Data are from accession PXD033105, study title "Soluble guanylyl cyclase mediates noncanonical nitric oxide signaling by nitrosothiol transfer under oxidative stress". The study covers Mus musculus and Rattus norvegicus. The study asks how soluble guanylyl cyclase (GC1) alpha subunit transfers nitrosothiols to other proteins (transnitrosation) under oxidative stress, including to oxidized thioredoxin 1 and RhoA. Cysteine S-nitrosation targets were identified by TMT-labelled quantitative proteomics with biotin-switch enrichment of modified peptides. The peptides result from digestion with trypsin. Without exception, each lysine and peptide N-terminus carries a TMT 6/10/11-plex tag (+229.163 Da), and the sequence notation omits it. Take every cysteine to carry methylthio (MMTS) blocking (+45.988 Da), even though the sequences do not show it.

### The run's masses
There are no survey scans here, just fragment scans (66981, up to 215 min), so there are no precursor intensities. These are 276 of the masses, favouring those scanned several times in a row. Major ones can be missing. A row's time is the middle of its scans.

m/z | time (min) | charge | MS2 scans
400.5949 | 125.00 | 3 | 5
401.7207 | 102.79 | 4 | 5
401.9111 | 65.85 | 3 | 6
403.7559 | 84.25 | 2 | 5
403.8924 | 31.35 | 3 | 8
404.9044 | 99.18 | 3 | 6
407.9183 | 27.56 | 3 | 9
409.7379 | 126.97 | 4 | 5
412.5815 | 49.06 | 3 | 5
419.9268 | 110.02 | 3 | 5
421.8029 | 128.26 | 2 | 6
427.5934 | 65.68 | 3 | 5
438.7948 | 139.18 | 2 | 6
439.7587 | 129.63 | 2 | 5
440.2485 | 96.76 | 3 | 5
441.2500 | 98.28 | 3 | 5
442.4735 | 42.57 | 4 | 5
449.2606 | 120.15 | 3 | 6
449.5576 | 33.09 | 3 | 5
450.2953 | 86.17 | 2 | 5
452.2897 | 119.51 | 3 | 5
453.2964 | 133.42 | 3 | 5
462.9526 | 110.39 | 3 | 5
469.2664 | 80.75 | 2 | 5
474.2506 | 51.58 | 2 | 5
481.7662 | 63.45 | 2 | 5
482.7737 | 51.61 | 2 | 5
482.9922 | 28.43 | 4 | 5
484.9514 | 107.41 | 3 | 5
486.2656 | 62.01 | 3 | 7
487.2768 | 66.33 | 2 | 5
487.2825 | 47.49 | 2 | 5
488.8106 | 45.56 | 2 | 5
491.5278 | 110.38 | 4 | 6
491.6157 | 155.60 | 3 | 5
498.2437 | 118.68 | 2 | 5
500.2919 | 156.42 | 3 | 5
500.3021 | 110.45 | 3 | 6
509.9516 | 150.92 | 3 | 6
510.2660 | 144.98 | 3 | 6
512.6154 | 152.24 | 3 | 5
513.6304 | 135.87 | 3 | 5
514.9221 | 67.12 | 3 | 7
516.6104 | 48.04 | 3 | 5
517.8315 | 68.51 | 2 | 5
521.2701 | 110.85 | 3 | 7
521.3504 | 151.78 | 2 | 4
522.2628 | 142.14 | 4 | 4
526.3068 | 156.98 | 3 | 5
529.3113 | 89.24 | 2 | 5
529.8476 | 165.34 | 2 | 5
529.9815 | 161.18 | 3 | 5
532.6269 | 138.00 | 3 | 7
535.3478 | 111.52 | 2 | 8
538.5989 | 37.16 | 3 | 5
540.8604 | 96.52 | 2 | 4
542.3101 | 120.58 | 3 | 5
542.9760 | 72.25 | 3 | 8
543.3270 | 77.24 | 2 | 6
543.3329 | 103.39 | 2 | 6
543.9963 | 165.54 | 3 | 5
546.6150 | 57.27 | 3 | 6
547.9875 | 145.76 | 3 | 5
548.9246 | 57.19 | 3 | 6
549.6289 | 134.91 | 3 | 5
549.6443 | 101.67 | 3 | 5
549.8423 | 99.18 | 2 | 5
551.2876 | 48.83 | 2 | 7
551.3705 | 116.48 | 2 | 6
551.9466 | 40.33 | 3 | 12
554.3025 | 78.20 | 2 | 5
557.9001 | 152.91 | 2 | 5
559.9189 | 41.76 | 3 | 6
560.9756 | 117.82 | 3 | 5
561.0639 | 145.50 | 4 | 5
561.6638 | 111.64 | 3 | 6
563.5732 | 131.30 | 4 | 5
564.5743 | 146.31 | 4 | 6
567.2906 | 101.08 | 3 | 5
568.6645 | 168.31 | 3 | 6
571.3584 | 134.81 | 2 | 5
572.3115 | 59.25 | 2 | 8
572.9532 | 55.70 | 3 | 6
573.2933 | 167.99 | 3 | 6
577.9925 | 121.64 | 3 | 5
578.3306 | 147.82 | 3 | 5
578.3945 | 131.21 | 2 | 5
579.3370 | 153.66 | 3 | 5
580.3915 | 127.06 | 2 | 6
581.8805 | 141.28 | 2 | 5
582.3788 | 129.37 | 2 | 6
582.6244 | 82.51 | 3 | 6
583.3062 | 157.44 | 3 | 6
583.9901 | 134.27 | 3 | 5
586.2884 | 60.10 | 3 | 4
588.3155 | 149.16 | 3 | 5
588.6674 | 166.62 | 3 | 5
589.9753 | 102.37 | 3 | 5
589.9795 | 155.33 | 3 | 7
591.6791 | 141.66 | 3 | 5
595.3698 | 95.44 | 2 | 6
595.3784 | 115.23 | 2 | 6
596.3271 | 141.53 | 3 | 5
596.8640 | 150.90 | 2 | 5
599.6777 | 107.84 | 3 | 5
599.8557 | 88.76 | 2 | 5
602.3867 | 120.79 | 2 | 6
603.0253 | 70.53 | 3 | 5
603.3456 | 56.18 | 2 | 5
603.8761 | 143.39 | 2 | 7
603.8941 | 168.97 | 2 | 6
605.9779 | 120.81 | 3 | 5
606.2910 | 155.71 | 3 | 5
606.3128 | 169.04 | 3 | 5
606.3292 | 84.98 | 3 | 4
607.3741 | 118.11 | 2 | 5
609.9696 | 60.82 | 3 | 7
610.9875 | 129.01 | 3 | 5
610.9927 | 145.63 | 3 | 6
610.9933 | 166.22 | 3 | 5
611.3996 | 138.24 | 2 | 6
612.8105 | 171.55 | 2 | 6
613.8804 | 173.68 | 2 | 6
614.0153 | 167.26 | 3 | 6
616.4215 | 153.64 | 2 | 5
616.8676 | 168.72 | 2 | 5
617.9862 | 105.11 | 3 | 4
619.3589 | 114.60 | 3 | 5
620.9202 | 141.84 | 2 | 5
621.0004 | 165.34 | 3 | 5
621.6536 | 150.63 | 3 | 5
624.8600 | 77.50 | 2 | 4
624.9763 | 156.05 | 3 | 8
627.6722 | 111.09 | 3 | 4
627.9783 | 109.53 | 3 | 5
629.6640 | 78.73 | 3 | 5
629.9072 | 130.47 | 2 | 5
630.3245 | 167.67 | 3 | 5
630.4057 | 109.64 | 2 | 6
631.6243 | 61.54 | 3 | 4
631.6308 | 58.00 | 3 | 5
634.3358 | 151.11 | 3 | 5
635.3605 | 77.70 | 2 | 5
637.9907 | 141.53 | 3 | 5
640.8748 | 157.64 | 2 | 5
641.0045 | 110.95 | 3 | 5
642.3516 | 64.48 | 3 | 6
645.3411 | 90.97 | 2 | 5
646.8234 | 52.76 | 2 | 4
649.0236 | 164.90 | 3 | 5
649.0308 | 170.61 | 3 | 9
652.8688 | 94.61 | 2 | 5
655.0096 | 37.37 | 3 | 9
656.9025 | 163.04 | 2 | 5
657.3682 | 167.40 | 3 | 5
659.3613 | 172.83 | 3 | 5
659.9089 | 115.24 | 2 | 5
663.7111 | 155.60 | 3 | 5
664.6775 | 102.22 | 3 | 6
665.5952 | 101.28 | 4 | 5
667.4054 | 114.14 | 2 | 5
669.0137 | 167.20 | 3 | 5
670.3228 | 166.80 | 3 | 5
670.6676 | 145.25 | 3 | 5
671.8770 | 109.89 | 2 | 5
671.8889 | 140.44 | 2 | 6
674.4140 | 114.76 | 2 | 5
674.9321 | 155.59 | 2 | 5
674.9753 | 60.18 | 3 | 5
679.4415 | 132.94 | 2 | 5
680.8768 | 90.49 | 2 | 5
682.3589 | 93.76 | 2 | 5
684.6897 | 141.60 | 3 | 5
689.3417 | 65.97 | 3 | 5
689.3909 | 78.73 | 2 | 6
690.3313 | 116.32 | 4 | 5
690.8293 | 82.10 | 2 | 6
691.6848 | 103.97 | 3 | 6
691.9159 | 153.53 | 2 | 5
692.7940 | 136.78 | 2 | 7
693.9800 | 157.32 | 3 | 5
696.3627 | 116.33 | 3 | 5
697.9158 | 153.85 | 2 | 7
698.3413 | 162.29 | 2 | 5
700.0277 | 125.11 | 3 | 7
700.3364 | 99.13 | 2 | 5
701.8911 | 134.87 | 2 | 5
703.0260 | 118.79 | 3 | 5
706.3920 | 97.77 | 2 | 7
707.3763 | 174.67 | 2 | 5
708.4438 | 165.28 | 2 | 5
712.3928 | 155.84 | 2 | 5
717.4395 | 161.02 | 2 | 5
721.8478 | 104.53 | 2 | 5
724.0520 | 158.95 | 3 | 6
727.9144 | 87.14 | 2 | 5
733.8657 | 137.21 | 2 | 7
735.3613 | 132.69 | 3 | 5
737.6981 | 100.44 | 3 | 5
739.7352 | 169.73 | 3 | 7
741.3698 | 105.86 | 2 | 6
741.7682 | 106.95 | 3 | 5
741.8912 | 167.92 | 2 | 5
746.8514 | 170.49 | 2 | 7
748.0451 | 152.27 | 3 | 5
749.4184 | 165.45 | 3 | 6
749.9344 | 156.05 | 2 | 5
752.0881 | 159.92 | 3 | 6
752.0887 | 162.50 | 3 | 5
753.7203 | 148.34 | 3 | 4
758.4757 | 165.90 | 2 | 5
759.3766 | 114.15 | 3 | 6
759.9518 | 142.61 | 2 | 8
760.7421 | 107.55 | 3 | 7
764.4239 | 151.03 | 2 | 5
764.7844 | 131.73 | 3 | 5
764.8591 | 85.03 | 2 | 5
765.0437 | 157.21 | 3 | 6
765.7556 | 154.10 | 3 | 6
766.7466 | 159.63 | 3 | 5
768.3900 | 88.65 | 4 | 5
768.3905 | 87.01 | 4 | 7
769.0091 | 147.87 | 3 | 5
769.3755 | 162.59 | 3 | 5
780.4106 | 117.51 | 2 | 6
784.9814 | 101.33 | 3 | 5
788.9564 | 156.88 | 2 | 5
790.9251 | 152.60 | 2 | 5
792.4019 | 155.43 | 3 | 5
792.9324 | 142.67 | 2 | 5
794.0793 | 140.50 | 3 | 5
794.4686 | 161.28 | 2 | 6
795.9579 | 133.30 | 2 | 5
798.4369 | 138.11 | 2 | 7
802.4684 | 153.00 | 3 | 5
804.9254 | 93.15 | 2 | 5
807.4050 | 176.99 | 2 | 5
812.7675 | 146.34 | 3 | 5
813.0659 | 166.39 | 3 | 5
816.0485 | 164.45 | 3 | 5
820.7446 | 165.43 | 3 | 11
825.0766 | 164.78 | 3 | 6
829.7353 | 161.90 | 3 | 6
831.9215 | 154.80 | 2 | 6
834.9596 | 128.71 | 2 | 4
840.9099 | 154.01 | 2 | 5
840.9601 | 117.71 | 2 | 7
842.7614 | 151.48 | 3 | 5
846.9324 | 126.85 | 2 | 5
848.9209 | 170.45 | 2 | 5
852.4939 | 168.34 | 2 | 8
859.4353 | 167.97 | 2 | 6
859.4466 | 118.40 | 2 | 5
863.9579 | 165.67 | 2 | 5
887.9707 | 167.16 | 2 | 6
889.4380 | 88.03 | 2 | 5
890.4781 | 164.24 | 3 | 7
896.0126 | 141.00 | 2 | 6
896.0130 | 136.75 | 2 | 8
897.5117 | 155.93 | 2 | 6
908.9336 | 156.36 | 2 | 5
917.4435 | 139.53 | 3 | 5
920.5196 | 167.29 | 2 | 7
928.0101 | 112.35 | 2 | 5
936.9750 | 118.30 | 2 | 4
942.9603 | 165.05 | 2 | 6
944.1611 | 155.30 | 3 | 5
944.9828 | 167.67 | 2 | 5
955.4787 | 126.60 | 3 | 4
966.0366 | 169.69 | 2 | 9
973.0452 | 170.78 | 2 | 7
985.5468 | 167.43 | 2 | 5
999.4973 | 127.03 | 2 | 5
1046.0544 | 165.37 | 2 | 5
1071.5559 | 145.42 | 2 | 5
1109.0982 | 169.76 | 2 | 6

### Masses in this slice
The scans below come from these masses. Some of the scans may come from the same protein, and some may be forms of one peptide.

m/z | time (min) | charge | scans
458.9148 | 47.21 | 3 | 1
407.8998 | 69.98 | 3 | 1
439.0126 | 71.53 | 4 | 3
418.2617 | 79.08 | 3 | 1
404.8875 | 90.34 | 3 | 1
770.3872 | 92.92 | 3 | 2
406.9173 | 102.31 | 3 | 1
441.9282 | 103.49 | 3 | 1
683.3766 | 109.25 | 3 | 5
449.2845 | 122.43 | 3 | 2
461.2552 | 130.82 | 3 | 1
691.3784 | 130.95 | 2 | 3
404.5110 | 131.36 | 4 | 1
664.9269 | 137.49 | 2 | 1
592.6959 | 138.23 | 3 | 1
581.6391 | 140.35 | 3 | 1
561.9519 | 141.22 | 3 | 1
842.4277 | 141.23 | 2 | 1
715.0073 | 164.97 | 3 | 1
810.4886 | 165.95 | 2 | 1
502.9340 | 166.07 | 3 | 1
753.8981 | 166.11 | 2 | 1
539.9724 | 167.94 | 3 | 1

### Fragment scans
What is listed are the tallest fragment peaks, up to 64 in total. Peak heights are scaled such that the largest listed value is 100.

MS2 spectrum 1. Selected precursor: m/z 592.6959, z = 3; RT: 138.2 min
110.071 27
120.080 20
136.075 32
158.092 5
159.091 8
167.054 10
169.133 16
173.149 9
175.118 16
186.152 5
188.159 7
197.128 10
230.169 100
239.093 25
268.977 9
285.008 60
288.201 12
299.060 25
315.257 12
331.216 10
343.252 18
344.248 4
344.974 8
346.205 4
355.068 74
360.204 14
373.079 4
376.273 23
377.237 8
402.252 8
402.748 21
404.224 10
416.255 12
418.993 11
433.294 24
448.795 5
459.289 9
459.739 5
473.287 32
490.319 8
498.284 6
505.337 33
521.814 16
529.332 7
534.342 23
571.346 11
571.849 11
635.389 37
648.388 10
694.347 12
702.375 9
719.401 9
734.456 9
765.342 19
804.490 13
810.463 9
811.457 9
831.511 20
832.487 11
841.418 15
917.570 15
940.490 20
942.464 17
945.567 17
Labelled peaks: {"y1 +K": 376.273, "y2 +G": 433.294, "y3 +T": 534.342, "y4 +T": 635.389, "y5 +V": 734.456, "y6 +P": 831.511, "y6++": 416.255, "b4": 719.401, "b4++": 360.204, "b5 +I": 832.487, "b6 +L": 945.567, "b6++": 473.287, "b7++ +P": 521.814, "b8++ +V": 571.346, "b2-NH3": 498.284, "b4-NH3": 702.375, "a5": 804.490, "a6": 917.570, "imm(F)": 120.080, "cleaved tag": 230.169, "b8++ isotope": 571.849}
Call: REFGILPVTTGK
Confidence: very high
Source protein: [F-actin]-monooxygenase MICAL2 (Mical2, D4A1F2, Rattus norvegicus)

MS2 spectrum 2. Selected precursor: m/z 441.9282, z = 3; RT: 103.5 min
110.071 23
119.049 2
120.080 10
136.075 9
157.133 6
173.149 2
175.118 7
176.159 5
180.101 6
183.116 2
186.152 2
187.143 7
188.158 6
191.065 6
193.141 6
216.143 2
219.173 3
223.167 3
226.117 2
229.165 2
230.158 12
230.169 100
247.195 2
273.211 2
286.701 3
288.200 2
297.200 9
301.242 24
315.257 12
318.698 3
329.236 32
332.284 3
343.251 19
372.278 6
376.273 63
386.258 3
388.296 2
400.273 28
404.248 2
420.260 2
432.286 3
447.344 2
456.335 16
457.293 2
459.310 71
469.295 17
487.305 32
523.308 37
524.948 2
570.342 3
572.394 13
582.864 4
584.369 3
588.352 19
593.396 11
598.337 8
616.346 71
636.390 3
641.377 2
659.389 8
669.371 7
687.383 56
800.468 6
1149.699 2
Labelled peaks: {"y1 +K": 376.273, "y2 +M(+15.99)": 523.308, "y3 +L": 636.390, "y3++": 318.698, "b1 +V": 329.236, "b2 +A": 400.273, "b3 +S": 487.305, "b4 +E": 616.346, "b5 +A": 687.383, "b6 +L": 800.468, "y3-CH4SO": 572.394, "y3-CH4SO++": 286.701, "b3-H2O": 469.295, "b4-H2O": 598.337, "b5-H2O": 669.371, "a1": 301.242, "a2": 372.278, "a3": 459.310, "a4": 588.352, "a5": 659.389, "prec-CH4SO+++": 420.260, "cleaved tag": 230.169}
Call: VASEALM(+15.99)K via the M+1 peak
Confidence: very high
Source protein: Periostin (Postn, Q62009, Mus musculus)

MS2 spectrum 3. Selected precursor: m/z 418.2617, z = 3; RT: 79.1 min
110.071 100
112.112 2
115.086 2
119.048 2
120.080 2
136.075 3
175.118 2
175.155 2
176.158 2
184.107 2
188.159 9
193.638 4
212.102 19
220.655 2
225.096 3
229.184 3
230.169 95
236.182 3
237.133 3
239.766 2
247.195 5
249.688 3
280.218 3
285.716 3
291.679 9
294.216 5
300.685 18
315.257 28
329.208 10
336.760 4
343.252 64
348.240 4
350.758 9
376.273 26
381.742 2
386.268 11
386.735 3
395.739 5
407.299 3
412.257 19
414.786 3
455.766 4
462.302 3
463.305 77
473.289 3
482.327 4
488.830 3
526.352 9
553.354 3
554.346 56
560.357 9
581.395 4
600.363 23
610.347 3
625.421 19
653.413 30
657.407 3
Labelled peaks: {"y1 +K": 376.273, "y2 +S": 463.305, "y3 +H": 600.363, "y3++": 300.685, "y6++ +PNV": 455.766, "b1 +L": 343.252, "b3 +PN": 554.346, "b4 +V": 653.413, "b5++ +H": 395.739, "y3-H2O++": 291.679, "b5-H2O++": 386.735, "a1": 315.257, "a3": 526.352, "a4": 625.421, "prec-H2O+++": 412.257, "int. PN-CO": 184.107, "int. PN": 212.102, "int. HS": 225.096, "int. VH": 237.133, "imm(H)": 110.071, "cleaved tag": 230.169}
Call: LPNVHSK
Confidence: very high
Source protein: Aminoacyl tRNA synthase complex-interacting multifunctional protein 2 (Aimp2, Q32PX2, Rattus norvegicus)

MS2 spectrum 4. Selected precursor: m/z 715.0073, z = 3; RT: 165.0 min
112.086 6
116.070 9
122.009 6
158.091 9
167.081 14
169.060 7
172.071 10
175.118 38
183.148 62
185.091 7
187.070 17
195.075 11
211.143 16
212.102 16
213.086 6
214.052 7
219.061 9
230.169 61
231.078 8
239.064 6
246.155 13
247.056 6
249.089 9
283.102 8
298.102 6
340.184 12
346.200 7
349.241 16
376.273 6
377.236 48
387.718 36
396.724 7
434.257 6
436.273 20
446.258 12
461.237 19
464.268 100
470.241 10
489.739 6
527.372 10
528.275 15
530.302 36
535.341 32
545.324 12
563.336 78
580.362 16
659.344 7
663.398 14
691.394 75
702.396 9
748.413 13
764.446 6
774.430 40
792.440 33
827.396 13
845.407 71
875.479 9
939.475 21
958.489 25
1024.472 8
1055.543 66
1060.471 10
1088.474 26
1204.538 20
Labelled peaks: {"y1 +R": 175.118, "y2 +A": 246.155, "y5 +GNI": 530.302, "y6 +E": 659.344, "y8 +EG": 845.407, "y9 +I": 958.489, "y10 +P": 1055.543, "y10++": 528.275, "y11 +C": 1204.538, "b1 +F": 377.236, "b2 +S": 464.268, "b3 +V": 563.336, "b4 +Q": 691.394, "b5 +T": 792.440, "b6 +M(+15.99)": 939.475, "b7 +C": 1088.474, "y1-NH3": 158.091, "y8-H2O": 827.396, "b2-H2O": 446.258, "b3-H2O": 545.324, "b5-H2O": 774.430, "b6-CH4SO": 875.479, "b7-CH4SO": 1024.472, "a1": 349.241, "a2": 436.273, "a3": 535.341, "a4": 663.398, "a5": 764.446, "a7": 1060.471, "int. EG-H2O": 169.060, "int. GN": 172.071, "int. PI-CO": 183.148, "int. EG": 187.070, "int. PI": 211.143, "int. CP-CO": 219.061, "int. TM(+15.99)-H2O": 231.078, "int. CP": 247.056, "int. TM(+15.99)": 249.089, "int. PIE": 340.184, "imm(R-NH3)": 112.086, "cleaved tag": 230.169}
Call: FSVQTM(+15.99)CPIEGEGNIAR
Confidence: very high
Source protein: Aminoacyl tRNA synthase complex-interacting multifunctional protein 2 (Aimp2, Q32PX2, Rattus norvegicus)

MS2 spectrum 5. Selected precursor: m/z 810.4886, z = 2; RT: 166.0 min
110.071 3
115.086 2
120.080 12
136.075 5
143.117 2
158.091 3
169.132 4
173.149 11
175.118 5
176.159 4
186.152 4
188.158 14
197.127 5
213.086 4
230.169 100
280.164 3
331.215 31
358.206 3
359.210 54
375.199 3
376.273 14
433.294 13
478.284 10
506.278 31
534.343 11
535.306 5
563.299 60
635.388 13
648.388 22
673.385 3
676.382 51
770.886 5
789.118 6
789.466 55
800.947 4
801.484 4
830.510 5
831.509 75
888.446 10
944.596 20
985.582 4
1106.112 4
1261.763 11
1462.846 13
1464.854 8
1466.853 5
Compared with scan 1, the neutral mass is about 156.10 Da lighter. The peaks in common include scan 1's y1, y2, y3, y4 and y6. Shifted by that mass: scan 1's b4 to 563.299 (b3 here), b5 to 676.382 (b4 here), b6 to 789.466 (b5 here).
Labelled peaks: {"y1 +K": 376.273, "y2 +G": 433.294, "y3 +T": 534.343, "y4 +T": 635.388, "y6 +PV": 831.509, "y7 +L": 944.596, "y10 +FGI": 1261.763, "b1 +E": 359.210, "b2 +F": 506.278, "b3 +G": 563.299, "b4 +I": 676.382, "b5 +L": 789.466, "b7 +PV": 985.582, "a1": 331.215, "a2": 478.284, "a3": 535.306, "a4": 648.388, "prec-H2O++": 801.484, "int. PV-CO": 169.132, "int. PV": 197.127, "imm(F)": 120.080, "cleaved tag": 230.169}
Call: EFGILPVTTGK
Confidence: very high
Source protein: [F-actin]-monooxygenase MICAL2 (Mical2, D4A1F2, Rattus norvegicus)

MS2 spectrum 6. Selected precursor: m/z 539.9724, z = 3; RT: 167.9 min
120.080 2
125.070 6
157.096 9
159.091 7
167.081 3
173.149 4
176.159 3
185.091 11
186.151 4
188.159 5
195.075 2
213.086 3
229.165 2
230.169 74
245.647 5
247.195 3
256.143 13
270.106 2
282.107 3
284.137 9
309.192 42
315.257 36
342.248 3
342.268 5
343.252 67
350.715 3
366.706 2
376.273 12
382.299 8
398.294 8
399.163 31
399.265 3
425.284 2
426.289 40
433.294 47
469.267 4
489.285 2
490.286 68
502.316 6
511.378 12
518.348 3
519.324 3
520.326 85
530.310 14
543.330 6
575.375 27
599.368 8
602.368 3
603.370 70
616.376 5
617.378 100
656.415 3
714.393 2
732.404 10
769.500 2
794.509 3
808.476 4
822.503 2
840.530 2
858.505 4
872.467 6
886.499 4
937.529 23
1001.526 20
Labelled peaks: {"y1 +K": 376.273, "y2 +G": 433.294, "y3 +S": 520.326, "y4 +P": 617.378, "y4++": 309.192, "y5 +D": 732.404, "y5++": 366.706, "b1 +I": 343.252, "b2 +M(+15.99)": 490.286, "b3 +L": 603.370, "b5 +PW": 886.499, "b6 +D": 1001.526, "y3-H2O": 502.316, "y4-H2O": 599.368, "y5-H2O": 714.393, "b2-CH4SO": 426.289, "b5-CH4SO": 822.503, "b6-CH4SO": 937.529, "a1": 315.257, "a3": 575.375, "a5": 858.505, "int. PS-CO": 157.096, "int. PS-H2O": 167.081, "int. PS": 185.091, "int. DP": 213.086, "int. PW-CO": 256.143, "int. PW": 284.137, "int. PWD": 399.163, "imm(W)": 159.091, "cleaved tag": 230.169}
Call: IM(+15.99)LPWDPSGK
Confidence: very high
Source protein: Small ribosomal subunit protein uS3 (Rps3, P62909, Rattus norvegicus)

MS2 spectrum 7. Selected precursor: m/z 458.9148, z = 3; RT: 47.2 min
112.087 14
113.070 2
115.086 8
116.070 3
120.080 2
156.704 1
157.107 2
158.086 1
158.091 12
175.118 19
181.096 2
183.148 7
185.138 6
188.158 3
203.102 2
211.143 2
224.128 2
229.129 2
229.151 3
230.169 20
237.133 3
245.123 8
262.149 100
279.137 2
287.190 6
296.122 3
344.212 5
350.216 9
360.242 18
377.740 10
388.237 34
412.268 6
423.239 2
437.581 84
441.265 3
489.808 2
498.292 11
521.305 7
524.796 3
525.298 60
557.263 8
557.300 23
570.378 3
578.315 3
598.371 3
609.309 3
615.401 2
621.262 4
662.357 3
Labelled peaks: {"y1 +R": 175.118, "y2 +S": 262.149, "y5 +PM(+15.99)D": 621.262, "b1 +G": 287.190, "b2 +T": 388.237, "b4 +PL": 598.371, "b5++ +R": 377.740, "b8++ +PM(+15.99)D": 557.300, "y1-H2O": 157.107, "y1-NH3": 158.091, "y2-NH3": 245.123, "y5-CH4SO": 557.263, "a2": 360.242, "a4": 570.378, "prec-CH4SO+++": 437.581, "int. PL-CO": 183.148, "int. PL": 211.143, "imm(R-NH3)": 112.087, "cleaved tag": 230.169}
Call: GTPLRPM(+15.99)DSR
Confidence: very high
Source protein: [F-actin]-monooxygenase MICAL2 (Mical2, D4A1F2, Rattus norvegicus)

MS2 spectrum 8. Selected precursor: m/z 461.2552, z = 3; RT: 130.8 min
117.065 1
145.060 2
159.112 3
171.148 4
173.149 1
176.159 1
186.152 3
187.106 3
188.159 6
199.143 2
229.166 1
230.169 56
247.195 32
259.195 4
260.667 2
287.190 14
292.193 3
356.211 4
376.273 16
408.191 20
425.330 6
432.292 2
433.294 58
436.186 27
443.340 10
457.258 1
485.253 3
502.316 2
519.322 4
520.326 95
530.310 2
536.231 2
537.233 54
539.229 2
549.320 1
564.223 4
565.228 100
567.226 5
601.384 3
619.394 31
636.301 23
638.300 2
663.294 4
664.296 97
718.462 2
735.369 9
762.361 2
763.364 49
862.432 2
Labelled peaks: {"y1 +K": 376.273, "y2 +G": 433.294, "y3 +S": 520.326, "y3++": 260.667, "y4 +V": 619.394, "y5 +V": 718.462, "b1 +G": 287.190, "b2 +C": 436.186, "b3 +E": 565.228, "b4 +V": 664.296, "b5 +V": 763.364, "b6 +V": 862.432, "y3-H2O": 502.316, "y4-H2O": 601.384, "a1": 259.195, "a2": 408.191, "a3": 537.233, "a4": 636.301, "a5": 735.369, "int. SG-CO": 117.065, "int. SG": 145.060, "int. VS-CO": 159.112, "int. VV-CO": 171.148, "int. VS": 187.106, "int. VV": 199.143, "cleaved tag": 230.169}
Call: GCEVVVSGK
Confidence: very high
Source protein: Small ribosomal subunit protein uS3 (Rps3, P62909, Rattus norvegicus)

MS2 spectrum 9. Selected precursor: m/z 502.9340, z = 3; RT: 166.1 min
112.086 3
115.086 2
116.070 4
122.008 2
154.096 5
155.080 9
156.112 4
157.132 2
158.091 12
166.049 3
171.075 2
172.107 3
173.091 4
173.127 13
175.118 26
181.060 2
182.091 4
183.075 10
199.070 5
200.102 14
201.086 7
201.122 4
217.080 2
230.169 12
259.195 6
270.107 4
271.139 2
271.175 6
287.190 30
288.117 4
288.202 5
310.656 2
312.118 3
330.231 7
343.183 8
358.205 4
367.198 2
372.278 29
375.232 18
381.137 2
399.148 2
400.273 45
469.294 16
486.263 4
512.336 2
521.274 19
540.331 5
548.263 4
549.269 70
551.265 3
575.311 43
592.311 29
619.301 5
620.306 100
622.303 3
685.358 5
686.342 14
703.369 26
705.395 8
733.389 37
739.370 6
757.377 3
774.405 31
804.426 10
Labelled peaks: {"y1 +R": 175.118, "y2 +L": 288.202, "y3 +S": 375.232, "y5 +AE": 575.311, "y6 +Q": 703.369, "y7 +A": 774.405, "b1 +G": 287.190, "b2 +L": 400.273, "b3 +C": 549.269, "b4 +A": 620.306, "b5 +I": 733.389, "b6 +A": 804.426, "y1-NH3": 158.091, "y2-NH3": 271.175, "y3-NH3": 358.205, "y4-H2O": 486.263, "y6-H2O": 685.358, "y6-NH3": 686.342, "y6-H2O++": 343.183, "y7-NH3": 757.377, "a1": 259.195, "a2": 372.278, "a3": 521.274, "a4": 592.311, "a5": 705.395, "int. AQ-CO": 172.107, "int. AE-CO": 173.091, "int. SL-CO": 173.127, "int. AE-H2O": 183.075, "int. ES-H2O": 199.070, "int. AQ": 200.102, "int. AE": 201.086, "int. SL": 201.122, "int. ES": 217.080, "int. AES-H2O": 270.107, "int. AQA": 271.139, "int. AES": 288.117, "imm(R-NH3)": 112.086, "cleaved tag": 230.169}
Call: GLCAIAQAESLR
Confidence: very high
Source protein: Small ribosomal subunit protein uS3 (Rps3, P62909, Rattus norvegicus)

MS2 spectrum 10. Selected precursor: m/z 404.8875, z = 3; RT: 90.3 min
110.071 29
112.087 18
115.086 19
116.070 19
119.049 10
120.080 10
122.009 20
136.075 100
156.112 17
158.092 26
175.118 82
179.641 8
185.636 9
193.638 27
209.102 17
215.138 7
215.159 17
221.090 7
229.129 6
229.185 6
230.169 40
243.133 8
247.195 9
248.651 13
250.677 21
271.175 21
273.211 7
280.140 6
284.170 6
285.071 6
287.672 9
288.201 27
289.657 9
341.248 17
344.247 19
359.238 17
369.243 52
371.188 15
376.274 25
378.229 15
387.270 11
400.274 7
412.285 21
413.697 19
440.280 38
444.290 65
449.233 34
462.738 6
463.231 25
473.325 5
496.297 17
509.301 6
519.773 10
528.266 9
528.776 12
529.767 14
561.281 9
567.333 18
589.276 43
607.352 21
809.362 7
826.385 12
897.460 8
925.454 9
Labelled peaks: {"y1 +R": 175.118, "y2 +L": 288.201, "y3 +V": 387.270, "y4 +G": 444.290, "y5 +Y": 607.352, "b1++ +R": 193.638, "b5": 826.385, "b5++": 413.697, "b6 +V": 925.454, "b6++": 463.231, "b7++ +L": 519.773, "y1-NH3": 158.092, "y2-NH3": 271.175, "b2-NH3": 440.280, "b3-NH3": 589.276, "b5-NH3": 809.362, "a6": 897.460, "int. YG": 221.090, "imm(R-NH3)": 112.087, "imm(Y)": 136.075, "cleaved tag": 230.169}
Call: RACYGVLR
Confidence: very high
Source protein: Small ribosomal subunit protein uS3 (Rps3, P62909, Rattus norvegicus)

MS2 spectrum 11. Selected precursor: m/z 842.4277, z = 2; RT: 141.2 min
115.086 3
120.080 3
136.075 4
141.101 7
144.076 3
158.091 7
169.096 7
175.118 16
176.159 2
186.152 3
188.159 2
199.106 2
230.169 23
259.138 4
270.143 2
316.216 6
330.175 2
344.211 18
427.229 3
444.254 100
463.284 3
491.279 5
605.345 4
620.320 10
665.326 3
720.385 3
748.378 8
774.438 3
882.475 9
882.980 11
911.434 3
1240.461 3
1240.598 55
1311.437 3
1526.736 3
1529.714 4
Labelled peaks: {"y1 +R": 175.118, "y4 +PAT": 444.254, "b1 +N": 344.211, "b2 +F": 491.279, "b3 +E": 620.320, "b4 +Q": 748.378, "b5 +Y": 911.434, "b8 +TLD": 1240.598, "y1-NH3": 158.091, "y2-NH3": 259.138, "y3-NH3": 330.175, "y4-NH3": 427.229, "a1": 316.216, "a2": 463.284, "a4": 720.385, "int. PA-CO": 141.101, "int. PA": 169.096, "int. PAT": 270.143, "imm(F)": 120.080, "imm(Y)": 136.075, "cleaved tag": 230.169}
Call: NFEQYTLDPATR
Confidence: very high
Source protein: [F-actin]-monooxygenase MICAL2 (Mical2, D4A1F2, Rattus norvegicus)

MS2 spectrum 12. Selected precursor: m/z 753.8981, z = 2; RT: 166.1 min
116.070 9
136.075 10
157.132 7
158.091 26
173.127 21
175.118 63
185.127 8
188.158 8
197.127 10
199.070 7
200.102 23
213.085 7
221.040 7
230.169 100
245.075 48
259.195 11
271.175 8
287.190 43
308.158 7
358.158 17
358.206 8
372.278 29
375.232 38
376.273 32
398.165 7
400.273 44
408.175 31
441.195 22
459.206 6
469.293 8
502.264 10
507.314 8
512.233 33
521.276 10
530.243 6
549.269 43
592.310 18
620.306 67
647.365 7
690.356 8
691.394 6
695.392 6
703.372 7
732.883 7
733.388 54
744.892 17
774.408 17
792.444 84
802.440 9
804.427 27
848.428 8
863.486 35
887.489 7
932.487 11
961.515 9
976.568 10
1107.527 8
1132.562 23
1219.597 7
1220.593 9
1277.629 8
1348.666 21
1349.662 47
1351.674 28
Same neutral mass as scan 9, in a different charge state and at about the same time. The peaks in common include scan 9's b3, b4, b5, b6, y1, y3, y6 and y7.
Labelled peaks: {"y1 +R": 175.118, "y3 +SL": 375.232, "y6 +QAE": 703.372, "y7 +A": 774.408, "y8 +I": 887.489, "y10 +CA": 1107.527, "b1 +G": 287.190, "b2 +L": 400.273, "b3 +C": 549.269, "b4 +A": 620.306, "b5 +I": 733.388, "b6 +A": 804.427, "b7 +Q": 932.487, "b9 +AE": 1132.562, "b10 +S": 1219.597, "y1-NH3": 158.091, "y2-NH3": 271.175, "y3-NH3": 358.206, "a1": 259.195, "a2": 372.278, "a3": 521.276, "a4": 592.310, "prec-H2O++": 744.892, "int. AI-CO": 157.132, "int. AI": 185.127, "int. AQ": 200.102, "int. CA": 221.040, "cleaved tag": 230.169, "b10 isotope": 1220.593}
Call: GLCAIAQAESLR
Confidence: very high
Source protein: Small ribosomal subunit protein uS3 (Rps3, P62909, Rattus norvegicus)

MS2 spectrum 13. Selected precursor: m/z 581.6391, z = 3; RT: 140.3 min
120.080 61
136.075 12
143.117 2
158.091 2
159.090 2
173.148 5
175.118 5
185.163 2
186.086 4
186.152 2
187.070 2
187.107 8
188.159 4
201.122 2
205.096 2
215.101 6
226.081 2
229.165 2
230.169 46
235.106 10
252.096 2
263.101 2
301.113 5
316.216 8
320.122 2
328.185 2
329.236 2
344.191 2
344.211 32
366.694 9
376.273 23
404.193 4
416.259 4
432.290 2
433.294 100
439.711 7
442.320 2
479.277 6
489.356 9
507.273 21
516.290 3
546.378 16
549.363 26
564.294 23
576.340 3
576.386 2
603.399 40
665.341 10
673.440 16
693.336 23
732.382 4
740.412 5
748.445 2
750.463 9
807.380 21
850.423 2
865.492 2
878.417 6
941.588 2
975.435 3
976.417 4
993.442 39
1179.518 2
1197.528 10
Labelled peaks: {"y1 +K": 376.273, "y2 +G": 433.294, "y3 +L": 546.378, "y4 +G": 603.399, "y5 +F": 750.463, "y6 +D": 865.492, "b1 +N": 344.211, "b2 +Y": 507.273, "b3 +G": 564.294, "b4 +E": 693.336, "b5 +N": 807.380, "b6 +A": 878.417, "b7 +D": 993.442, "b9 +FG": 1197.528, "b7-H2O": 975.435, "b7-NH3": 976.417, "b9-H2O": 1179.518, "a1": 316.216, "a2": 479.277, "a4": 665.341, "a6": 850.423, "int. NA-CO": 158.091, "int. NA": 186.086, "int. GE": 187.070, "int. FG": 205.096, "int. DF-CO": 235.106, "int. DF": 263.101, "int. GEN": 301.113, "int. DFG": 320.122, "imm(F)": 120.080, "imm(Y)": 136.075, "cleaved tag": 230.169}
Call: NYGENADFGLGK
Confidence: very high
Source protein: [F-actin]-monooxygenase MICAL2 (Mical2, D4A1F2, Rattus norvegicus)

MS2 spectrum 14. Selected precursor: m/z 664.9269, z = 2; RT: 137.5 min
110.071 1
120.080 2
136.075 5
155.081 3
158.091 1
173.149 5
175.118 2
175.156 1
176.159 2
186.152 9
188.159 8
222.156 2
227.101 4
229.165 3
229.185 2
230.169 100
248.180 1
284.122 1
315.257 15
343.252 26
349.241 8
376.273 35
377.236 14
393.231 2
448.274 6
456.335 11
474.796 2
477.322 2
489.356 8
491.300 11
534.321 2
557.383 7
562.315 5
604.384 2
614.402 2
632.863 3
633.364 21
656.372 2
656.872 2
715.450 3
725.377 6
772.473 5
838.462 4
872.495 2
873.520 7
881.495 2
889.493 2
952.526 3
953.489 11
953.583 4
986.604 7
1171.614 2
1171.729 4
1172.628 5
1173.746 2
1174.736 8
Labelled peaks: {"y1 +K": 376.273, "y2 +I": 489.356, "y4 +PE": 715.450, "y5 +G": 772.473, "y6 +T": 873.520, "y7 +I": 986.604, "b1 +I": 343.252, "b2 +I": 456.335, "b3 +T": 557.383, "b4 +G": 614.402, "b7 +PEI": 953.583, "a1": 315.257, "int. GPE": 284.122, "cleaved tag": 230.169}
Call: IITGPEIK
Confidence: very high
Source protein: Periostin (Postn, Q62009, Mus musculus)
Another precursor seems to contribute: FANYIDK (2+, m/z 664.88): b2 448.274, y2 491.300, b3 562.315, y3 604.384, b4 725.377, b5 838.462, y6 952.526, b6 953.489

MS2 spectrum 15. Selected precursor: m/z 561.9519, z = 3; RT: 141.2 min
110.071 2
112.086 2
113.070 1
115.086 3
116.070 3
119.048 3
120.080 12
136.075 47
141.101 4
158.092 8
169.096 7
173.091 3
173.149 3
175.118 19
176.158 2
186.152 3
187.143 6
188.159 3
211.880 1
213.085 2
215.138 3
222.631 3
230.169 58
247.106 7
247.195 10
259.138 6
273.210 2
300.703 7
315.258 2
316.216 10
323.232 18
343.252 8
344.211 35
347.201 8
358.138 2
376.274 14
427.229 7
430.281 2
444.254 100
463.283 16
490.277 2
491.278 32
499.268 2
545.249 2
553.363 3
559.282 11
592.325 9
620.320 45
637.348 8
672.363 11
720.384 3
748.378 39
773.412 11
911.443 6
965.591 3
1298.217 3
Same neutral mass as scan 11, in a different charge state and at about the same time. Recurring here: scan 11's b1, b2, b3, b4, b5, y1 and y4.
Labelled peaks: {"y1 +R": 175.118, "y3 +AT": 347.201, "y4 +P": 444.254, "y4++": 222.631, "y5 +D": 559.282, "y6 +L": 672.363, "y7 +T": 773.412, "b1 +N": 344.211, "b2 +F": 491.278, "b3 +E": 620.320, "b4 +Q": 748.378, "b5 +Y": 911.443, "y1-NH3": 158.092, "y2-NH3": 259.138, "y4-NH3": 427.229, "a1": 316.216, "a2": 463.283, "a3": 592.325, "a4": 720.384, "int. PA-CO": 141.101, "int. PA": 169.096, "int. AT": 173.091, "int. TL-CO": 187.143, "int. DP": 213.085, "int. TL": 215.138, "imm(R-NH3)": 112.086, "imm(F)": 120.080, "imm(Y)": 136.075, "cleaved tag": 230.169}
Call: NFEQYTLDPATR
Confidence: very high
Source protein: [F-actin]-monooxygenase MICAL2 (Mical2, D4A1F2, Rattus norvegicus)

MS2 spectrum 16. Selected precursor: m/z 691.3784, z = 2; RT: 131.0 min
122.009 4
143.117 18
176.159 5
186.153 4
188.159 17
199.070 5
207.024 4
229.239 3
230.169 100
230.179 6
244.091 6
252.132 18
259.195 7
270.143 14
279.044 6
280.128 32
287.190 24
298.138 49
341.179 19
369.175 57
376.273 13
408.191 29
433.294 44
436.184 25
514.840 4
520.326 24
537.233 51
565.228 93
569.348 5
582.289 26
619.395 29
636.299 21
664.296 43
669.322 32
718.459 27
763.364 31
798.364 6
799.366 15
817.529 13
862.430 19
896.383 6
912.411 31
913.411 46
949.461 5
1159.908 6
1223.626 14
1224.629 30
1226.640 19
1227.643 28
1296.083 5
Same neutral mass as scan 8, at another charge and at about the same time. Recurring here: scan 8's b4, b5, b6, y1, y2, y3, y4 and y5.
Labelled peaks: {"y1 +K": 376.273, "y2 +G": 433.294, "y3 +S": 520.326, "y4 +V": 619.395, "y5 +V": 718.459, "y6 +V": 817.529, "b1 +G": 287.190, "b2 +C": 436.184, "b3 +E": 565.228, "b4 +V": 664.296, "b5 +V": 763.364, "b6 +V": 862.430, "b7 +S": 949.461, "a1": 259.195, "a2": 408.191, "a3": 537.233, "a4": 636.299, "int. CE": 279.044, "cleaved tag": 230.169}
Call: GCEVVVSGK
Confidence: very high
Source protein: Small ribosomal subunit protein uS3 (Rps3, P62909, Rattus norvegicus)

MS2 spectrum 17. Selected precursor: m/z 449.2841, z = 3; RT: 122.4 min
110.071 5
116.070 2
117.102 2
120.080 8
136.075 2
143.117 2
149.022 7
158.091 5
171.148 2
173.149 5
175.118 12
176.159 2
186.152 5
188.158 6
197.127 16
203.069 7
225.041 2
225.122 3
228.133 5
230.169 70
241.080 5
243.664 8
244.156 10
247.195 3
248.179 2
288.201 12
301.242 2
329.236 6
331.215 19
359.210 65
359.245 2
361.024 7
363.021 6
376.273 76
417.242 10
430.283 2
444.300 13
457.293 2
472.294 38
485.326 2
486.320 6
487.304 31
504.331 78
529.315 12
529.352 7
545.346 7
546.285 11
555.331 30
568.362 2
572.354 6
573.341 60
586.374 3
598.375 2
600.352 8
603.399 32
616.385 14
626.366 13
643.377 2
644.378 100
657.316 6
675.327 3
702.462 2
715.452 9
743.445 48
Labelled peaks: {"y1 +K": 376.273, "y2 +Q": 504.331, "y3 +V": 603.399, "y4 +V": 702.462, "b1 +E": 359.210, "b2 +L": 472.294, "b3 +T": 573.341, "b4 +A": 644.378, "b5 +V": 743.445, "y1-NH3": 359.245, "y2-H2O": 486.320, "y2-NH3": 487.304, "y2-NH3++": 244.156, "y3-NH3": 586.374, "b3-H2O": 555.331, "b4-H2O": 626.366, "a1": 331.215, "a2": 444.300, "a3": 545.346, "a4": 616.385, "a5": 715.452, "int. VQ": 228.133, "cleaved tag": 230.169}
Call: ELTAVVQK
Confidence: very high
Source protein: Small ribosomal subunit protein uS3 (Rps3, P62909, Rattus norvegicus)

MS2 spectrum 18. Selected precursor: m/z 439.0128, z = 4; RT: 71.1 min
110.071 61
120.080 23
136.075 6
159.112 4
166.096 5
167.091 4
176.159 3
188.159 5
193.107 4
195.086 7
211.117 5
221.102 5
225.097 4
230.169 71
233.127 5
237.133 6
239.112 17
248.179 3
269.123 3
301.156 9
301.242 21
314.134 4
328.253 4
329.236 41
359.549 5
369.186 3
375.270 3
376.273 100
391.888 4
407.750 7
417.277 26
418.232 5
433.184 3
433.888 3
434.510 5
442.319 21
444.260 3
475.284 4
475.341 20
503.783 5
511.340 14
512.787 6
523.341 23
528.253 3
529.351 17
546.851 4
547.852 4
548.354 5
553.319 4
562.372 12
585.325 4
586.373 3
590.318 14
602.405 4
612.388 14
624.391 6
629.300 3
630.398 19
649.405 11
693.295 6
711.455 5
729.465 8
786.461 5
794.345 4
Labelled peaks: {"y1 +K": 376.273, "y2 +V": 475.341, "y3 +S": 562.372, "y4 +S": 649.405, "y5 +H": 786.461, "y6++ +T": 444.260, "y7++ +H": 512.787, "b1 +V": 329.236, "b2 +L": 442.319, "b3 +S": 529.351, "b4 +T": 630.398, "b5 +V": 729.465, "y7-H2O++": 503.783, "y8-H2O++": 553.319, "b3-H2O": 511.340, "b4-H2O": 612.388, "b5-H2O": 711.455, "b7-H2O++": 475.284, "a1": 301.242, "a4": 602.405, "prec-H2O++++": 434.510, "int. HT-CO": 211.117, "int. HT-H2O": 221.102, "int. HS": 225.097, "int. VH": 237.133, "int. HT": 239.112, "imm(H)": 110.071, "cleaved tag": 230.169}
Call: VLSTVHTHSSVK
Confidence: very high
Source protein: Aminoacyl tRNA synthase complex-interacting multifunctional protein 2 (Aimp2, Q32PX2, Rattus norvegicus)

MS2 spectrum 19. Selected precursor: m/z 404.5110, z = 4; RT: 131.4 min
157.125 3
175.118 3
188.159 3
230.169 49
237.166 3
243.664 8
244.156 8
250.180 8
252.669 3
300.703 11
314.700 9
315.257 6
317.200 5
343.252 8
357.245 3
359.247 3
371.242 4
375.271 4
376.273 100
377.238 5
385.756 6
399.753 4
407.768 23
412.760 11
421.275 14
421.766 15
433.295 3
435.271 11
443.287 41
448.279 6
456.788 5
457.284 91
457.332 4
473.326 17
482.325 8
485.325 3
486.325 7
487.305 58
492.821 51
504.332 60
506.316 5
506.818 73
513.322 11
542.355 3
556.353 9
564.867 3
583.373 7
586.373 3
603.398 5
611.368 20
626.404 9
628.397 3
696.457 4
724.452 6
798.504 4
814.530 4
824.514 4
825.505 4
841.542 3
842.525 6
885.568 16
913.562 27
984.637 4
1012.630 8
Compared with scan 17, the neutral mass is about 269.18 Da heavier. The peaks in common include that scan's y1, y2 and y3. Shifted by that mass: scan 17's b1 to 628.397 (b3 here), b3 to 842.525 (b5 here), b4 to 913.562 (b6 here), b5 to 1012.630 (b7 here).
Labelled peaks: {"y1 +K": 376.273, "y2 +Q": 504.332, "y2++": 252.669, "y3 +V": 603.398, "b1 +I": 343.252, "b2++ +R": 250.180, "b3 +E": 628.397, "b3++": 314.700, "b4++ +L": 371.242, "b5 +T": 842.525, "b5++": 421.766, "b6 +A": 913.562, "b6++": 457.284, "b7 +V": 1012.630, "b7++": 506.818, "b8++ +V": 556.353, "y1-NH3": 359.247, "y2-H2O": 486.325, "y2-NH3": 487.305, "y2-NH3++": 244.156, "y3-NH3": 586.373, "b2-NH3": 482.325, "b3-NH3": 611.368, "b4-NH3": 724.452, "b5-H2O": 824.514, "b5-NH3": 825.505, "b5-H2O++": 412.760, "b6-H2O++": 448.279, "a1": 315.257, "a5": 814.530, "a6": 885.568, "a7": 984.637, "cleaved tag": 230.169}
Call: IRELTAVVQK
Confidence: very high
Source protein: Small ribosomal subunit protein uS3 (Rps3, P62909, Rattus norvegicus)

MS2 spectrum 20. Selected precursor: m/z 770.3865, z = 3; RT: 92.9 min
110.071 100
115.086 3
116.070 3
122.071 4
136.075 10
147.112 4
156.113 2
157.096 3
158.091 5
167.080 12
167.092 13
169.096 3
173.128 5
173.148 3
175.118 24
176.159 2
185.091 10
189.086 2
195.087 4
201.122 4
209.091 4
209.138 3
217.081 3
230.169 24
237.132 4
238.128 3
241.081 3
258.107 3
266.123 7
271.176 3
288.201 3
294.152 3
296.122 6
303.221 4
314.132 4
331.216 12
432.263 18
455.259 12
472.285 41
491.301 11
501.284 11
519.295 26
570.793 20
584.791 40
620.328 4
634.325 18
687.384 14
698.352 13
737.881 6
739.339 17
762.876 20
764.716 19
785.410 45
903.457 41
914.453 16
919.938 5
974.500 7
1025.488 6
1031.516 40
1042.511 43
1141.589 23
Labelled peaks: {"y1 +R": 175.118, "y2 +L": 288.201, "y4 +PS": 472.285, "y7 +PSE": 785.410, "y8 +E": 914.453, "y9 +Q": 1042.511, "y10 +V": 1141.589, "b1 +T": 331.216, "b2 +T": 432.263, "b3 +S": 519.295, "b5 +PA": 687.384, "b7 +TD": 903.457, "b8 +A": 974.500, "b9 +G": 1031.516, "b10++ +H": 584.791, "b11++ +V": 634.325, "b12++ +Q": 698.352, "b13++ +E": 762.876, "y1-NH3": 158.091, "y2-NH3": 271.176, "y4-NH3": 455.259, "y9-NH3": 1025.488, "b3-H2O": 501.284, "a1": 303.221, "a3": 491.301, "prec-NH3+++": 764.716, "int. SP-CO": 157.096, "int. SP-H2O": 167.080, "int. GH-CO": 167.092, "int. PA": 169.096, "int. SL-CO": 173.128, "int. SP": 185.091, "int. TS": 189.086, "int. GH": 195.087, "int. SL": 201.122, "int. HV-CO": 209.138, "int. TD": 217.081, "int. HV": 237.132, "int. QE": 258.107, "int. AGH": 266.123, "int. GHV": 294.152, "int. EPS-H2O": 296.122, "int. EPS": 314.132, "imm(H)": 110.071, "cleaved tag": 230.169}
Call: TTSPATDAGHVQEPSEPSLR
Confidence: very high
Source protein: Aminoacyl tRNA synthase complex-interacting multifunctional protein 2 (Aimp2, Q32PX2, Rattus norvegicus)

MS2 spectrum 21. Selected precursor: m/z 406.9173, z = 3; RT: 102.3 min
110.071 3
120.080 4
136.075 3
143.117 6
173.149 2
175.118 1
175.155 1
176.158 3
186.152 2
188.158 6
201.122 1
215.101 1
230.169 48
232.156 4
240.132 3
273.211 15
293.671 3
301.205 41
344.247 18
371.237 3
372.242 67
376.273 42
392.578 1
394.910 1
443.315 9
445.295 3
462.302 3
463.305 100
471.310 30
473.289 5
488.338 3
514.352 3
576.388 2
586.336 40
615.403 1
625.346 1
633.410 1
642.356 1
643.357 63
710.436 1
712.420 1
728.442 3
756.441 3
Labelled peaks: {"y1 +K": 376.273, "y2 +S": 463.305, "y2++": 232.156, "y3 +L": 576.388, "y4 +G": 633.410, "b1 +A": 301.205, "b2 +A": 372.242, "b3 +V": 471.310, "b4 +D": 586.336, "b5 +G": 643.357, "b6 +L": 756.441, "y2-H2O": 445.295, "y4-H2O": 615.403, "b5-H2O": 625.346, "a1": 273.211, "a2": 344.247, "a3": 443.315, "a6": 728.442, "int. LS": 201.122, "int. VD": 215.101, "cleaved tag": 230.169}
Call: AAVDGLSK
Confidence: very high
Source protein: Aminoacyl tRNA synthase complex-interacting multifunctional protein 2 (Aimp2, Q32PX2, Rattus norvegicus)

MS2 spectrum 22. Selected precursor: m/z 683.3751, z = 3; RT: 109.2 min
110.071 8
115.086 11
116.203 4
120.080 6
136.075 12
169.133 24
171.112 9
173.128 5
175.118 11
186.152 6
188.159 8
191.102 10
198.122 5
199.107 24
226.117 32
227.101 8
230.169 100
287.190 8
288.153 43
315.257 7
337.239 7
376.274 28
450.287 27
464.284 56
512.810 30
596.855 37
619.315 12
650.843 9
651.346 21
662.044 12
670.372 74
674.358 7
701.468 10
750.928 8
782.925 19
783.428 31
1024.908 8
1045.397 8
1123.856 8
Labelled peaks: {"y2 +TA": 191.102, "y3 +P": 288.153, "b1 +G": 287.190, "b3 +GK": 701.468, "b5++ +PE": 464.284, "b6++ +P": 512.810, "b8++ +PA": 596.855, "b9++ +M(+15.99)": 670.372, "b11++ +PQ": 782.925, "prec-CH4SO+++": 662.044, "cleaved tag": 230.169, "b11++ isotope": 783.428}
Call: GGKPEPPAM(+15.99)PQPVPTA
Confidence: very high
Source protein: Small ribosomal subunit protein uS3 (Rps3, P62909, Rattus norvegicus)

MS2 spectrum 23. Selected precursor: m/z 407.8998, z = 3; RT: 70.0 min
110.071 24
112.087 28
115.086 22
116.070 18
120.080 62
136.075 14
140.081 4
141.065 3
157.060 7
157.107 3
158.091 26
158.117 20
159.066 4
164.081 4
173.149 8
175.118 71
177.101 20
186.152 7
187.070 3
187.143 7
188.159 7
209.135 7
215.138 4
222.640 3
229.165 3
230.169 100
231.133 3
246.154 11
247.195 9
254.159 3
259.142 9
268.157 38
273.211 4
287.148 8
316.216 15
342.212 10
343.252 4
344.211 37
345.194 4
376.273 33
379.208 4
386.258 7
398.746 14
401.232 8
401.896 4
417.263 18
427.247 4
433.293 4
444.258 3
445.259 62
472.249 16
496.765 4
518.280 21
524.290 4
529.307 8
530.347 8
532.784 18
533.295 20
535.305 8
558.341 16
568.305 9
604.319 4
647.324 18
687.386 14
Labelled peaks: {"y1 +R": 175.118, "y4 +GFR": 535.305, "y4++": 268.157, "b1 +N": 344.211, "b2 +T": 445.259, "b3 +L": 558.341, "b4 +E": 687.386, "b7++ +GFR": 524.290, "y1-H2O": 157.107, "y1-NH3": 158.091, "y3-NH3++": 231.133, "y4-NH3": 518.280, "y5-NH3": 647.324, "b2-H2O": 427.247, "a1": 316.216, "a2": 417.263, "a3": 530.347, "prec-H2O+++": 401.896, "int. EG": 187.070, "int. TL-CO": 187.143, "int. TL": 215.138, "imm(R-NH3)": 112.087, "imm(F)": 120.080, "cleaved tag": 230.169}
Call: NTLEGFRR
Confidence: very high
Source protein: [F-actin]-monooxygenase MICAL2 (Mical2, D4A1F2, Rattus norvegicus) (or a close relative)

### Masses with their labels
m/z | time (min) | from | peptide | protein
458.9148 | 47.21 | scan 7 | GTPLRPM(+15.99)DSR | Mical2
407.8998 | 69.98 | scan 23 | NTLEGFRR | Mical2 (or a close relative)
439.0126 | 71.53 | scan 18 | VLSTVHTHSSVK | Aimp2
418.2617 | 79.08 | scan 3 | LPNVHSK | Aimp2
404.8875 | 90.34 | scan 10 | RACYGVLR | Rps3
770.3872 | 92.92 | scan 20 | TTSPATDAGHVQEPSEPSLR | Aimp2
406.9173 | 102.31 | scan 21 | AAVDGLSK | Aimp2
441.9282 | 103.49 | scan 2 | VASEALM(+15.99)K via the M+1 peak | Postn
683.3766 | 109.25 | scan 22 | GGKPEPPAM(+15.99)PQPVPTA | Rps3
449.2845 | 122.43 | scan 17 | ELTAVVQK | Rps3
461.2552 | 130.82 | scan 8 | GCEVVVSGK | Rps3
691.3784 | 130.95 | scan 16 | GCEVVVSGK | Rps3
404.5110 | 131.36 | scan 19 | IRELTAVVQK | Rps3
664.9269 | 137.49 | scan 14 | IITGPEIK | Postn
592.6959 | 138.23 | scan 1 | REFGILPVTTGK | Mical2
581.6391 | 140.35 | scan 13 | NYGENADFGLGK | Mical2
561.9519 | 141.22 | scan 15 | NFEQYTLDPATR | Mical2
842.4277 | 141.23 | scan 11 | NFEQYTLDPATR | Mical2
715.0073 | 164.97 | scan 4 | FSVQTM(+15.99)CPIEGEGNIAR | Aimp2
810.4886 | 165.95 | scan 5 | EFGILPVTTGK | Mical2
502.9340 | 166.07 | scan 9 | GLCAIAQAESLR | Rps3
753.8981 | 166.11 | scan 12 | GLCAIAQAESLR | Rps3
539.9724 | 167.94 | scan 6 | IM(+15.99)LPWDPSGK | Rps3

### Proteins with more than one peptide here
- Scans 1, 5, 7, 11, 13, 15 and 23: 6 peptides of [F-actin]-monooxygenase MICAL2 (Mical2, D4A1F2, Rattus norvegicus). These scans cover residues 227-234, 459-470, 586-597, 623-632 and 635-646 of its 1948 residues. 1 of the peptides could also come from a close relative.
- Scans 2 and 14: 2 peptides of Periostin (Postn, Q62009, Mus musculus). These scans cover residues 297-304 and 756-763 of its 838 residues.
- Scans 3, 4, 18, 20 and 21: 5 peptides of Aminoacyl tRNA synthase complex-interacting multifunctional protein 2 (Aimp2, Q32PX2, Rattus norvegicus). These scans cover residues 27-53, 71-78, 148-159 and 199-215 of its 320 residues.
- Scans 6, 8, 9, 10, 12, 16, 17, 19 and 22: 7 peptides of Small ribosomal subunit protein uS3 (Rps3, P62909, Rattus norvegicus). These scans cover residues 66-75, 95-106, 117-124, 133-141, 188-197 and 228-243 of its 243 residues.